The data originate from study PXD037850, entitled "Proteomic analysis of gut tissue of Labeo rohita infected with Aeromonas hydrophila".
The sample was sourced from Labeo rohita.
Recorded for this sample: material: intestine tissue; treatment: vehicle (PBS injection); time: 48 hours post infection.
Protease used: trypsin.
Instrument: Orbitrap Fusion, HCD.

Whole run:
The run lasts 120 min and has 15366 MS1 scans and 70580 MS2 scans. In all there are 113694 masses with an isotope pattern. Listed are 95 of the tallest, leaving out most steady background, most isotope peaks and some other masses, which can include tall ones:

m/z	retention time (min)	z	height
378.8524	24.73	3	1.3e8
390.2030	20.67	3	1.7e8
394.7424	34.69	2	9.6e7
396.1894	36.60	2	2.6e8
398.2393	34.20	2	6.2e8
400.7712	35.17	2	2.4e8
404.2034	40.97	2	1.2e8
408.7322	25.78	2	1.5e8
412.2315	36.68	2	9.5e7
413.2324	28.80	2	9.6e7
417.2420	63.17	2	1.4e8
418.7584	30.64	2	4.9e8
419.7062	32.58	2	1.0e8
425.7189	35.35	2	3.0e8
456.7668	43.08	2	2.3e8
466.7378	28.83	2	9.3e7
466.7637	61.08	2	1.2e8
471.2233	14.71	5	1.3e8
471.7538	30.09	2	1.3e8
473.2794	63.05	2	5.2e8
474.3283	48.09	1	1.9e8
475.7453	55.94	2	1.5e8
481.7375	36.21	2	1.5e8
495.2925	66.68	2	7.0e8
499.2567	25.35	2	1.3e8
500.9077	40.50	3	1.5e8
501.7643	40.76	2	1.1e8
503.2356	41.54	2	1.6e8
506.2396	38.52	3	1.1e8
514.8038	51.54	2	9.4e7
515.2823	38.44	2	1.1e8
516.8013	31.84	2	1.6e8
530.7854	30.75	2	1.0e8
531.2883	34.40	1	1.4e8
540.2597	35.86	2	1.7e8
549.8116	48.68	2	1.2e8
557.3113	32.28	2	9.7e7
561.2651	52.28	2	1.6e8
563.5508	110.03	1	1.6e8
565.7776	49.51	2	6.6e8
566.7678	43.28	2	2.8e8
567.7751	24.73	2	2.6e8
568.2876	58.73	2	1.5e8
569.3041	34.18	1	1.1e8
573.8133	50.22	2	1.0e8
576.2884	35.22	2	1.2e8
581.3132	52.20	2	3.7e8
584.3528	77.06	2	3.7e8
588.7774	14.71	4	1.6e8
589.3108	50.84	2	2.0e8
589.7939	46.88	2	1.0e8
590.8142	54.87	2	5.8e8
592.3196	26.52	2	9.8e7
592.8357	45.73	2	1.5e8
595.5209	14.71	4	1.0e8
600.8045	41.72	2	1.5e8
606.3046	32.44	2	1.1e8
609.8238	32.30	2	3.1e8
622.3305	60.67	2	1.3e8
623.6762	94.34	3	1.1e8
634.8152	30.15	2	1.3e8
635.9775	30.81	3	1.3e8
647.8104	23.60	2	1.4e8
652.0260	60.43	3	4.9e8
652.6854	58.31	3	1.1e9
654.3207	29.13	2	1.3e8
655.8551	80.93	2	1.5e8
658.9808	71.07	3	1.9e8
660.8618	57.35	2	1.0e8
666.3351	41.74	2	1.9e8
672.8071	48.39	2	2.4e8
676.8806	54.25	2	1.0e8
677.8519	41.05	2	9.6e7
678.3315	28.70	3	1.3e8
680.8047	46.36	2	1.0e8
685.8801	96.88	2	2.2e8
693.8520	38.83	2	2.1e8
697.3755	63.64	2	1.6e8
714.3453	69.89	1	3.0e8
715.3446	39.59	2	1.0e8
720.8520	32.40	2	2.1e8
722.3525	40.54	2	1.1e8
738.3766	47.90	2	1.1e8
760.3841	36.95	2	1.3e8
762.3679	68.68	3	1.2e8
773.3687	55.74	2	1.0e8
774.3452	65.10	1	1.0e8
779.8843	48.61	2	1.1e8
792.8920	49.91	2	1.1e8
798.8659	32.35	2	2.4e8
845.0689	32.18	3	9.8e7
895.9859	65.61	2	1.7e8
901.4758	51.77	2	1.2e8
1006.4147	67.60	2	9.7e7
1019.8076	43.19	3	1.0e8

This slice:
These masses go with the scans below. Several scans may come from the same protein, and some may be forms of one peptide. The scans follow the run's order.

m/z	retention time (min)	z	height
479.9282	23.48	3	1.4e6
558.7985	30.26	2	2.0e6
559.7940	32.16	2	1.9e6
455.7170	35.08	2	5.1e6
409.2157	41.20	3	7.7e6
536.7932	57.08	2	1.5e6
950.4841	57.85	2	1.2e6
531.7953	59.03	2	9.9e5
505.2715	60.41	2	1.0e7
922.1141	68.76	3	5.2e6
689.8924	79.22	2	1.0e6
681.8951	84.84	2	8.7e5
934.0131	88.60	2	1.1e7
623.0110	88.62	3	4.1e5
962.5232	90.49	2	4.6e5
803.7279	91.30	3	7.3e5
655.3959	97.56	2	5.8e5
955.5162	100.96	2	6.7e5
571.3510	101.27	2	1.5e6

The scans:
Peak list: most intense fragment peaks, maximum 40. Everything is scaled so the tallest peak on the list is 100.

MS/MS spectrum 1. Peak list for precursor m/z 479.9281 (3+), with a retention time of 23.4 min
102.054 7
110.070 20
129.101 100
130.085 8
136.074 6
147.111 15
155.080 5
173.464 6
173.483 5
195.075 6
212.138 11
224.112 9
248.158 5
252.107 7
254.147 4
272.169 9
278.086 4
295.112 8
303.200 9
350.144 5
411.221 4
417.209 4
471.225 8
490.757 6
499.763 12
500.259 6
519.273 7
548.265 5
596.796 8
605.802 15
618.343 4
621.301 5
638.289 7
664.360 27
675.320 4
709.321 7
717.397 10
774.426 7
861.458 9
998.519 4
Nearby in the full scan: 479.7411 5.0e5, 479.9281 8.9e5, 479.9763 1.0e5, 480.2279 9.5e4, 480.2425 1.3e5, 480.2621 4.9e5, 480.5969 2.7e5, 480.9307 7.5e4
Ion assignments: imm(H) 110.070, y1-18 129.101, y1-17 130.085, y1 147.111, y3 303.200, internal PDH 350.144, y10-18^2 490.757, y10^2 499.763, y5 519.273, y11-18^2 548.265, b12^2 596.796, y12^2 605.802, y6 618.343, y8 774.426, y9 861.458, y10 998.519
Best hit: VKPDHSGVVTDGVK (confidence 99%)

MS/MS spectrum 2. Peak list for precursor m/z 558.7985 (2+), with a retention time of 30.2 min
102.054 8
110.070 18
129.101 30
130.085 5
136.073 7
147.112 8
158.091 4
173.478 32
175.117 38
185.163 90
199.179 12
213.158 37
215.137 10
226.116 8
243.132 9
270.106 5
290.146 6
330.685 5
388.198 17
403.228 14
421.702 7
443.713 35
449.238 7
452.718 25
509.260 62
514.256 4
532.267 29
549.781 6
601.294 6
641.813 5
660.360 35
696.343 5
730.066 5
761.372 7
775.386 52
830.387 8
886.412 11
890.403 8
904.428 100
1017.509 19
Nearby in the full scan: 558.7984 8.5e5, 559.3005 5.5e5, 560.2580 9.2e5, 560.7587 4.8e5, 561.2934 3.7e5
Ion assignments: imm(E) 102.054, y1-17 158.091, y1 175.117, a2 185.163, b2 213.158, internal LE-28 215.137, internal LE 243.132, y2 290.146, y5^2 330.685, y6^2 388.198, y3 403.228, y7-18^2 443.713, y7^2 452.718, y8^2 509.260, y4-18 514.256, y4 532.267, y5 660.360, b6-18 696.343, y6 775.386, y7-18 886.412, y7 904.428, y8 1017.509
Best hit: VLEDKELDR (confidence 99%)

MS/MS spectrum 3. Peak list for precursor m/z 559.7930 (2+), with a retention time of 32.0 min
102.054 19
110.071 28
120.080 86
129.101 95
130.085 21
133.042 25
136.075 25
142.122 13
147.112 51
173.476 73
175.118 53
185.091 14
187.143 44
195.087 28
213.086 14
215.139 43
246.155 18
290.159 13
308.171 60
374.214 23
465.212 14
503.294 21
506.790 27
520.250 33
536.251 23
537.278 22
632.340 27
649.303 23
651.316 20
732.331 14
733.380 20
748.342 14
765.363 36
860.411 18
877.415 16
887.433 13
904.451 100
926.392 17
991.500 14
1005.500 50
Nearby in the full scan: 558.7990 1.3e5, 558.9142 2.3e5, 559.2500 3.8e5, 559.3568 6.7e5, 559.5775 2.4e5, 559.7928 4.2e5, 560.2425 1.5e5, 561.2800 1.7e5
Ion assignments: imm(E) 102.054, y1 175.118, a2 187.143, b2 215.139, y5 503.294, y6 632.340, y7 733.380, b9 887.433, y9 904.451, y10 1005.500
Best hit: ITGNTEALSGR (confidence 99%)
Another precursor seems to contribute: HGIPDETC[Carbamidomethyl]NNYQAR, 3+, precursor 558.91. Ions: b2 195.087, y2 246.155, b3 308.171, y3 374.214, b5 520.250, y4 537.278, y6 765.363

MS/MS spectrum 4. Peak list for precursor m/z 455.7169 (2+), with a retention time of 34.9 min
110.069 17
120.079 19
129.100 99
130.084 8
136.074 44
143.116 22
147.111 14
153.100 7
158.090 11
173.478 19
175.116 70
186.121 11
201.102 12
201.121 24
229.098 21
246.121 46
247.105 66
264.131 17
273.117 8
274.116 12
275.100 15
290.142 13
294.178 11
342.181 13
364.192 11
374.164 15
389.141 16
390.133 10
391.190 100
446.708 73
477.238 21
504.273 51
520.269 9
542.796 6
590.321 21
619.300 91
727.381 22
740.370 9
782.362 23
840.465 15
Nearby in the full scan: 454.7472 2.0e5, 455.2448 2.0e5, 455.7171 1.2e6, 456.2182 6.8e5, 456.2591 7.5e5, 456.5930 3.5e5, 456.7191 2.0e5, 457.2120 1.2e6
Ion assignments: imm(Y) 136.074, y1-17 158.090, y1 175.116, a2 264.131, y2-17 273.117, b2-18 274.116, b2-17 275.100, y2 290.142, y3-17 374.164, b3-18 389.141, y3 391.190, precursor-18^2 446.708, y4 504.273, y5 619.300, y6 782.362
Best hit: QYDITDR (confidence 99%)

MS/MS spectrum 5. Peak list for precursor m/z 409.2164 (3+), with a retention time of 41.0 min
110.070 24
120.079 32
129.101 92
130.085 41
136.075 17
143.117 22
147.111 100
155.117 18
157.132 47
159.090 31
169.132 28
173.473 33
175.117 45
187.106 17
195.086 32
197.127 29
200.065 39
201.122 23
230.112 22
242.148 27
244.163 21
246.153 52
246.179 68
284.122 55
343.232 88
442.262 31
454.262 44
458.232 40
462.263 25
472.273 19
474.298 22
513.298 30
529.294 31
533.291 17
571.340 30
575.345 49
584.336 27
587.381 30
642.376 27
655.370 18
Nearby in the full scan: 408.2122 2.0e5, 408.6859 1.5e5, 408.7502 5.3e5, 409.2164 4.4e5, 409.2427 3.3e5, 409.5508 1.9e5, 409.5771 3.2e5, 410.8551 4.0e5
Ion assignments: imm(H) 110.070, imm(F) 120.079, y1-18 129.101, y1-17 130.085, y1 147.111, a2 157.132, b3 242.148, y2 246.179, internal PAD 284.122, y5 529.294
Best hit: ALGHGFNPADVK (confidence 90%)

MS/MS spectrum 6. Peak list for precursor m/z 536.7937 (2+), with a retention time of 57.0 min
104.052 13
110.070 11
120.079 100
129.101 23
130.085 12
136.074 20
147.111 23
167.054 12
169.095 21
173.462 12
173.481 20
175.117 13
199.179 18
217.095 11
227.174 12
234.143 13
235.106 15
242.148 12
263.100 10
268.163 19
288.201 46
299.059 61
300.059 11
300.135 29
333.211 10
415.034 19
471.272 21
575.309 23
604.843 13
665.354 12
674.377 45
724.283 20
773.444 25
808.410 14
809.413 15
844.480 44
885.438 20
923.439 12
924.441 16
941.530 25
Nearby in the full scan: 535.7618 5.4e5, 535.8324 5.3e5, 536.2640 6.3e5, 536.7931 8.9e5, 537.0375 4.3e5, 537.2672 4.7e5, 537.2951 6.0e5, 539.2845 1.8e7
Ion assignments: imm(M) 104.052, y1 175.117, internal PAV 268.163, y2 288.201, b3 300.135, y9^2 471.272, y5 575.309, y6 674.377, y7 773.444, y8 844.480, y9 941.530
Best hit: MPAVVTADLR (confidence 99%)

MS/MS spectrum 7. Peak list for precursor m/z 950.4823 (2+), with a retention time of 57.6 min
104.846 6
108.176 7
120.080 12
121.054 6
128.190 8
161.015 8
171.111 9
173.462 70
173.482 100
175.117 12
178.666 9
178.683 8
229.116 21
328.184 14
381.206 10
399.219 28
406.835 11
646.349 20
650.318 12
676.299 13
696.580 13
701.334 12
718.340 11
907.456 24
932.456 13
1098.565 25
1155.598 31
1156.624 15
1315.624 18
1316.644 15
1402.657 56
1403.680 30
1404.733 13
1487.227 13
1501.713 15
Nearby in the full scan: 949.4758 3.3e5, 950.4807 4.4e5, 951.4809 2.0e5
Ion assignments: y1 175.117, b2 229.116, b3 328.184, b4-18 381.206, b4 399.219, y5 646.349, y9 1098.565, y10 1155.598, y11 1315.624, y12 1402.657, y13 1501.713
Best hit: EVVAVSC[Carbamidomethyl]GPQQVQETIR (confidence 99%)

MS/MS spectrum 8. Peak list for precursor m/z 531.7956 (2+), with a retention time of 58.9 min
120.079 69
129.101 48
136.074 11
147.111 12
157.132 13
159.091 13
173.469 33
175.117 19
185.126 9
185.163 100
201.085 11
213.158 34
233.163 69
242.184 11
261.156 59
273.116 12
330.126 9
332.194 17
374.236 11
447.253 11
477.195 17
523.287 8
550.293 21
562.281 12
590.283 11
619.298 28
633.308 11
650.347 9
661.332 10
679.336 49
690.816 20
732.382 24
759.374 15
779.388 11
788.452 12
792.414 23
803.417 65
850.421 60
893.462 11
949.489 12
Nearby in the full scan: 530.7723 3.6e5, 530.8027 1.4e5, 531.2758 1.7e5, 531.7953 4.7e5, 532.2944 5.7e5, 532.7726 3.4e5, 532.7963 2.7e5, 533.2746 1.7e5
Ion assignments: imm(F) 120.079, a2 185.163, b2 213.158, y2 261.156, internal AEE 330.126, y3 374.236, internal AEEF 477.195, y5 650.347, y6 779.388, y7 850.421, y8 949.489
Best hit: IVAEEFLKN (confidence 99%)

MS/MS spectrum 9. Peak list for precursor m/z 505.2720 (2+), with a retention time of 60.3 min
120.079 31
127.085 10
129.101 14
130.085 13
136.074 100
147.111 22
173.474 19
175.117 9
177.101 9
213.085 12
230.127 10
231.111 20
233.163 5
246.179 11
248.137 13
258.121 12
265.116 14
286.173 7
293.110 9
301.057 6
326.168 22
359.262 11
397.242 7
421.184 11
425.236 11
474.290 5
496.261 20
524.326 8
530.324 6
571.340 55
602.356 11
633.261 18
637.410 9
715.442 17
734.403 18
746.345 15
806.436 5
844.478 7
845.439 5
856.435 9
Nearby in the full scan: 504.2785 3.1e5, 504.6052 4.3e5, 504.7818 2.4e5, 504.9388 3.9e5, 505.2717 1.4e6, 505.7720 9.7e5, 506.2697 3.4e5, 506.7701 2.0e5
Ion assignments: imm(F) 120.079, y1-18 129.101, y1-17 130.085, imm(Y) 136.074, y1 147.111, internal PD 213.085, y2 246.179, a2 248.137, b2-18 258.121, y5^2 286.173, internal PDL 326.168, y3 359.262, b3-18 421.184, internal PDLV 425.236, y4 474.290, precursor-18^2 496.261, y5 571.340, b5-18 633.261, y6 734.403, b6-18 746.345
Best hit: QFYPDLVK (confidence 99%)

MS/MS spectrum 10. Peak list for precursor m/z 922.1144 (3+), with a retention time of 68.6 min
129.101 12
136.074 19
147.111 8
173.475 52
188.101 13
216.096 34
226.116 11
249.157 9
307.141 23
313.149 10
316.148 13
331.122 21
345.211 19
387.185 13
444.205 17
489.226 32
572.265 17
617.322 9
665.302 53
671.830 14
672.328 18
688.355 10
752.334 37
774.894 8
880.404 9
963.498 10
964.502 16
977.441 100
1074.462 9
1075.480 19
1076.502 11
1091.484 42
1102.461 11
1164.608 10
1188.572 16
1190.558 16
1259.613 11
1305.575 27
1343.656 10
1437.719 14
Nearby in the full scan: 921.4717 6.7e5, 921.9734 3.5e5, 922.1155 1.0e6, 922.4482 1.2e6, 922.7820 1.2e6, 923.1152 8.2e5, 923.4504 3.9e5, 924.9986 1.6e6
Ion assignments: y1-18 129.101, imm(Y) 136.074, y1 147.111, a2 188.101, b2 216.096, internal PQ 226.116, y2 307.141, internal PQS 313.149, internal TVD 316.148, b3 331.122, internal ATVD 387.185, b4 444.205, y8^2 489.226, b5 572.265, y5 665.302, b12-18^2 671.830, b12-17^2 672.328, y6 752.334, y8 977.441, y9-17 1074.462, y9 1091.484, b10 1188.572, y10 1190.558, b11 1259.613, y11 1305.575
Best hit: NTDIQKPDYLATVDVNPQSPNFC[Carbamidomethyl]K (confidence 99%)

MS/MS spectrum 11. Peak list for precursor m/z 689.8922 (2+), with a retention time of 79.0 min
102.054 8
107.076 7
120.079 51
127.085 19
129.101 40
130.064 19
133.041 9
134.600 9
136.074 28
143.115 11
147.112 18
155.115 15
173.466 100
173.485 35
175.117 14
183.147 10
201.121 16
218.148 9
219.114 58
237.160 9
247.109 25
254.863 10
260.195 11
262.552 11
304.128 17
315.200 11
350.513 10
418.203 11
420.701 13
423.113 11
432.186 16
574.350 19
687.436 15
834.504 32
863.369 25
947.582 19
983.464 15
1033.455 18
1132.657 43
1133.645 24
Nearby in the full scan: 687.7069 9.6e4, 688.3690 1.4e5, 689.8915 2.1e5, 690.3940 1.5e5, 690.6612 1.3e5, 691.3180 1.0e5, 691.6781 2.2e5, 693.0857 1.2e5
Ion assignments: imm(F) 120.079, y1-18 129.101, y1 147.112, a2 219.114, b2 247.109, y2 260.195, b3 304.128, b4 432.186, y6 574.350, y7 687.436, y8 834.504, y9 947.582, y11 1132.657
Best hit: M[Oxidation]VGQIFLGGSILK (confidence 99%)

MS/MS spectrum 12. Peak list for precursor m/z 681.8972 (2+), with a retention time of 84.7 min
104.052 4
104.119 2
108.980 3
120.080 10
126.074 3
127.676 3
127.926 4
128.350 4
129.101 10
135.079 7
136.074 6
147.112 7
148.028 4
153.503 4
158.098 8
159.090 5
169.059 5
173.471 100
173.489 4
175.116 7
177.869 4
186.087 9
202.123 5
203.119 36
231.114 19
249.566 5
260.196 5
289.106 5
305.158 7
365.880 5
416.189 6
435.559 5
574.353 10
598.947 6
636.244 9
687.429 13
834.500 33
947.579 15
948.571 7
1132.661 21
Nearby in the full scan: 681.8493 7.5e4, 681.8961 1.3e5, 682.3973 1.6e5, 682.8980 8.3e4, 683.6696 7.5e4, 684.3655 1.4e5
Against scan 11, the neutral mass is about 15.99 Da lighter. The peaks in common include that scan's y1, y2, y6, y7, y8, y9 and y11. Moved by the same mass: that scan's b2 to 231.114, b4 to 416.189.
Ion assignments: imm(M) 104.052, imm(F) 120.080, y1-18 129.101, y1 147.112, internal GQ 186.087, a2 203.119, b2 231.114, y2 260.196, b4 416.189, y6 574.353, y7 687.429, y8 834.500, y9 947.579, y11 1132.661
Best hit: MVGQIFLGGSILK (confidence 99%)

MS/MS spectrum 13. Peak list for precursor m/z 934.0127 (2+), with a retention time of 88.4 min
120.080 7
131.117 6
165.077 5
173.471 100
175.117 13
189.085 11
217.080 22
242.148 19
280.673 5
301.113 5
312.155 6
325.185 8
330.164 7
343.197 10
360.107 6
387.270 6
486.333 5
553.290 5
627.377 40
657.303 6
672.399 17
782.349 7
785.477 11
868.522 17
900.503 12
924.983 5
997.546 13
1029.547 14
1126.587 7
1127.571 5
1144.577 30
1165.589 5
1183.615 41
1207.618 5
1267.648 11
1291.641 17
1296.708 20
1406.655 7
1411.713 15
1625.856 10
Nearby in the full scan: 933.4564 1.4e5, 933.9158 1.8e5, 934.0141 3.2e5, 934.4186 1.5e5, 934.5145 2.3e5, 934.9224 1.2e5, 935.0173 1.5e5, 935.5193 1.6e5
Ion assignments: y1 175.117, b2 242.148, internal TLD-18 312.155, b3-18 325.185, internal TLD 330.164, b3 343.197, b5-18 553.290, y5 627.377, y8 868.522, precursor-18^2 924.983, y9 997.546, y10 1126.587, b11 1127.571, y11 1183.615, y12 1296.708, y13 1411.713, y15 1625.856
Best hit: IQTLDLGEEGAIPLEIR (confidence 99%)

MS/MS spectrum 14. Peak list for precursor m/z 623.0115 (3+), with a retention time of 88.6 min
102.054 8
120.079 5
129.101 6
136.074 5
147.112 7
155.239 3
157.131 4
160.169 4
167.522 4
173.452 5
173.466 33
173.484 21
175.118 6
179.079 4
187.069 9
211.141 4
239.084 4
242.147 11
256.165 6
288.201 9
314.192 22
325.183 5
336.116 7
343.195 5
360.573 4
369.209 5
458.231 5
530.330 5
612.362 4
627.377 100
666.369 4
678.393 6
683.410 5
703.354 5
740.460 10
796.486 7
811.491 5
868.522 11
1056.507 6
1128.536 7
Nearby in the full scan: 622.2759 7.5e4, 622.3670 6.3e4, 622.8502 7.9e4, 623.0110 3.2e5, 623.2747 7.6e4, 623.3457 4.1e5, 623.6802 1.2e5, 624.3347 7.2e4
The same neutral mass as scan 13, in a different charge state and at about the same time. Shared peaks include scan 13's b2, b3, y1, y5 and y8.
Ion assignments: imm(E) 102.054, y1 175.118, internal GE 187.069, internal IP 211.141, b2 242.147, y2 288.201, y5^2 314.192, b3-18 325.183, b3 343.195, y4 530.330, y5 627.377, b6-18 666.369, y6 740.460, y7 811.491, y8 868.522, b10 1056.507
Best hit: IQTLDLGEEGAIPLEIR (confidence 99%)

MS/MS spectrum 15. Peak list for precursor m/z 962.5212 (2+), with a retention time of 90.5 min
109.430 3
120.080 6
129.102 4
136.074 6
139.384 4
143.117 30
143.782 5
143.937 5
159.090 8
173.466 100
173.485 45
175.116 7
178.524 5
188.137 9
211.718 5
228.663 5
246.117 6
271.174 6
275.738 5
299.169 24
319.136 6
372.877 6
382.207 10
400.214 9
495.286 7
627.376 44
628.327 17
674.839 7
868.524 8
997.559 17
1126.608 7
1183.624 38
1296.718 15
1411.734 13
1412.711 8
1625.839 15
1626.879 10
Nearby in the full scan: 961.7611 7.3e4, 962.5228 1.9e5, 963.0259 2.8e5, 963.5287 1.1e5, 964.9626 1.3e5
Against scan 14, this peptide measures about 57.02 Da heavier. The peaks in common include scan 14's y1, y5 and y8. Moved by the same mass: scan 14's b2 to 299.169, b3 to 400.214.
Ion assignments: a1 143.117, y1 175.116, a2 271.174, b2 299.169, b3-18 382.207, b3 400.214, b4-18 495.286, y5 627.376, b5 628.327, y8 868.524, y9 997.559, y10 1126.608, y11 1183.624, y12 1296.718, y13 1411.734, y15 1625.839
Best hit: [Carbamidomethyl]-IQTLDLGEEGAIPLEIR (confidence 70%)

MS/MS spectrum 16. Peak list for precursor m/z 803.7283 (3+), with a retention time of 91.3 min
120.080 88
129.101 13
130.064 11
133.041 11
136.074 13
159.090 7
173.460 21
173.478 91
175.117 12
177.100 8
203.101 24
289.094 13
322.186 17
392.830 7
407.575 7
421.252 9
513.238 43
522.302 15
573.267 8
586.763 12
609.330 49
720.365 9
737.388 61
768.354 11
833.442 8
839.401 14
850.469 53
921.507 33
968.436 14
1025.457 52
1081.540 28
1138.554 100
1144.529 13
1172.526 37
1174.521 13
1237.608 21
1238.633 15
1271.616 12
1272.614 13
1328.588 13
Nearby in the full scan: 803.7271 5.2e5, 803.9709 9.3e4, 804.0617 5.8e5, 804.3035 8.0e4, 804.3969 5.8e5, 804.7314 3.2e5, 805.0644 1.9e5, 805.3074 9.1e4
Ion assignments: imm(F) 120.080, imm(C(cam)) 133.041, y1 175.117, internal GC[Carbamidomethyl]A 289.094, y2 322.186, y3 421.252, b4 513.238, y4 522.302, b11^2 586.763, y5 609.330, y6-17 720.365, y6 737.388, b7 768.354, y7-17 833.442, b8 839.401, y7 850.469, y8 921.507, b9 968.436, b10 1025.457, y9 1081.540, y10 1138.554, a11 1144.529, b11 1172.526, y11 1237.608, b12 1271.616, b12 iso1 1272.614
Best hit: FLHDPSAAEGFVGC[Carbamidomethyl]ALQSTVFR (confidence 99%)

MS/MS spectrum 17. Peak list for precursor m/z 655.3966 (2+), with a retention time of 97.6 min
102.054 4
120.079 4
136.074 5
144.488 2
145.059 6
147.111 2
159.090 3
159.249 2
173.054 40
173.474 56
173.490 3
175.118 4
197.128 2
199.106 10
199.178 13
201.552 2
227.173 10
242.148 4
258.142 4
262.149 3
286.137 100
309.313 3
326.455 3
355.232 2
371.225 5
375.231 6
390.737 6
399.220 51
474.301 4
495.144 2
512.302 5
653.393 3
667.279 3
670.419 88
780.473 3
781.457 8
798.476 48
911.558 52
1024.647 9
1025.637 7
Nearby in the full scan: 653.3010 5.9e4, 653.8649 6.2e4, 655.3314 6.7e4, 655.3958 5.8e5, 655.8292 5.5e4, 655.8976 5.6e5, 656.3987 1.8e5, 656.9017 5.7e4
Ion assignments: imm(E) 102.054, a1 145.059, b1 173.054, y1 175.118, internal PV 197.128, internal LL-28 199.178, internal LL 227.173, internal LQ 242.148, a2 258.142, y2 262.149, b2 286.137, internal LLQ 355.232, a3 371.225, y3 375.231, y7-18^2 390.737, b3 399.220, y4 474.301, b4 512.302, y6-17 653.393, y6 670.419, y7-18 780.473, y7-17 781.457, y7 798.476, y8 911.558, y9 1024.647
Best hit: [Carbamyl]-ELLLQPVVISR (confidence 90%)

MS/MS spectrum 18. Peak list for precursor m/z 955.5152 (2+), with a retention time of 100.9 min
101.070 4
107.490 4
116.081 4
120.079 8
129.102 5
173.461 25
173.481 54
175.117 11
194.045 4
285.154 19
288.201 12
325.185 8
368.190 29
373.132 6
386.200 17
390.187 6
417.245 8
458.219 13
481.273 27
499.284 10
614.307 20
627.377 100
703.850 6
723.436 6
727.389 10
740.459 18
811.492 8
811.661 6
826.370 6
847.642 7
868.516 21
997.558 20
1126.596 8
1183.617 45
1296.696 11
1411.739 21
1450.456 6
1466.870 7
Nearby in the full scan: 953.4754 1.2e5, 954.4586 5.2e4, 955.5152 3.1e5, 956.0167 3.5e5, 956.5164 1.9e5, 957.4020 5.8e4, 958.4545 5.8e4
Relative to scan 14, this peptide measures about 43.00 Da heavier. Recurring here: scan 14's y1, y2, y5, y6, y7 and y8. Moved by the same mass: that scan's b2 to 285.154, b3 to 386.200.
Ion assignments: imm(Q) 101.070, a1 129.102, y1 175.117, b2 285.154, y2 288.201, b3-18 368.190, internal GEEG 373.132, b3 386.200, y3 417.245, internal QTLD 458.219, b4-18 481.273, b4 499.284, b5 614.307, y5 627.377, y6-17 723.436, b6 727.389, y6 740.459, y7 811.492, y8 868.516, y9 997.558, y10 1126.596, y11 1183.617, y12 1296.696, y13 1411.739
Best hit: [Carbamyl]-IQTLDLGEEGAIPLEIR (confidence 90%)

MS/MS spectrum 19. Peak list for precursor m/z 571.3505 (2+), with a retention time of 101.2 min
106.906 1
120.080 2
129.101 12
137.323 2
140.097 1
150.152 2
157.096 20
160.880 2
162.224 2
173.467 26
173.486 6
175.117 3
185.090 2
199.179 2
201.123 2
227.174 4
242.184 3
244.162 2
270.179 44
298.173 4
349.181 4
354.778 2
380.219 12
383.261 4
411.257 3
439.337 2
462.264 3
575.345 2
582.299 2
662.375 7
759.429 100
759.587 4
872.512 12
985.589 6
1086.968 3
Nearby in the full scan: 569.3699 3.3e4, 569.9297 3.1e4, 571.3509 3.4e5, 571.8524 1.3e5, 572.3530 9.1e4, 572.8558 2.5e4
Ion assignments: a1 129.101, b1 157.096, y1 175.117, internal PS 185.090, internal IL-28 199.179, internal SL 201.123, internal IL 227.174, a2 242.184, b2 270.179, internal LPS 298.173, y3 349.181, y7^2 380.219, b3 383.261, internal ILPS 411.257, y4 462.264, y5 575.345, y6 662.375, y7 759.429, y8 872.512, y9 985.589
Best hit: [Carbamyl]-LILPSLISSR (confidence 85%)

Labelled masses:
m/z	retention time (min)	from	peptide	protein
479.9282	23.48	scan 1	VKPDHSGVVTDGVK	Electron transfer flavoprotein subunit beta (A0ABQ8LW71)
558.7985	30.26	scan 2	VLEDKELDR	Methanethiol oxidase (A0ABQ8LWP1)
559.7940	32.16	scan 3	ITGNTEALSGR	Alpha-parvin (A0A498LYT4)
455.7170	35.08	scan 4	QYDITDR	Methanethiol oxidase (A0ABQ8LWP1)
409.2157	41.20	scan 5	ALGHGFNPADVK	Methanethiol oxidase (A0ABQ8LWP1)
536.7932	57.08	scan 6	MPAVVTADLR	Electron transfer flavoprotein subunit beta (A0ABQ8LW71)
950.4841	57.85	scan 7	EVVAVSC[Carbamidomethyl]GPQQVQETIR	Electron transfer flavoprotein subunit beta (A0ABQ8LW71)
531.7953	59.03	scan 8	IVAEEFLKN	Actin-related protein 2/3 complex subunit 4 (A0ABQ8M906)
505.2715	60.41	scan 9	QFYPDLVK	Methanethiol oxidase (A0ABQ8LWP1)
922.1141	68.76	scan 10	NTDIQKPDYLATVDVNPQSPNFC[Carbamidomethyl]K	Methanethiol oxidase (A0ABQ8LWP1)
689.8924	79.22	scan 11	M[Oxidation]VGQIFLGGSILK	Methanethiol oxidase (A0ABQ8LWP1)
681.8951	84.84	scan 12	MVGQIFLGGSILK	Methanethiol oxidase (A0ABQ8LWP1)
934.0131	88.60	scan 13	IQTLDLGEEGAIPLEIR	Methanethiol oxidase (A0ABQ8LWP1)
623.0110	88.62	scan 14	IQTLDLGEEGAIPLEIR	Methanethiol oxidase (A0ABQ8LWP1)
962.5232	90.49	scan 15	[Carbamidomethyl]-IQTLDLGEEGAIPLEIR (uncertain)	Methanethiol oxidase (A0ABQ8LWP1), if the peptide is right
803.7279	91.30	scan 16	FLHDPSAAEGFVGC[Carbamidomethyl]ALQSTVFR	Methanethiol oxidase (A0ABQ8LWP1)
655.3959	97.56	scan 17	[Carbamyl]-ELLLQPVVISR	Actin-related protein 2/3 complex subunit 4 (A0ABQ8M906)
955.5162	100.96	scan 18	[Carbamyl]-IQTLDLGEEGAIPLEIR	Methanethiol oxidase (A0ABQ8LWP1)
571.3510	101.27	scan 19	[Carbamyl]-LILPSLISSR	Methanethiol oxidase (A0ABQ8LWP1)

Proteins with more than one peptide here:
- Scans 1, 6 and 7: 3 peptides of Electron transfer flavoprotein subunit beta (H4Q32_017152, A0ABQ8LW71). These scans cover residues 21-34, 59-75 and 176-185 of its 254 residues.
- Scans 2, 4, 5, 9, 10, 11, 12, 13, 14, 16, 18 and 19: 9 peptides of Methanethiol oxidase (H4Q32_017369, A0ABQ8LWP1). These scans cover residues 35-58, 94-103, 197-208, 227-265, 298-304, 309-321, 327-335 and 376-383 of its 436 residues. Scan 15 may belong here too.
- Scans 8 and 17: 2 peptides of Actin-related protein 2/3 complex subunit 4 (H4Q32_023650, A0ABQ8M906). These scans cover residues 96-106 and 210-218 of its 227 residues.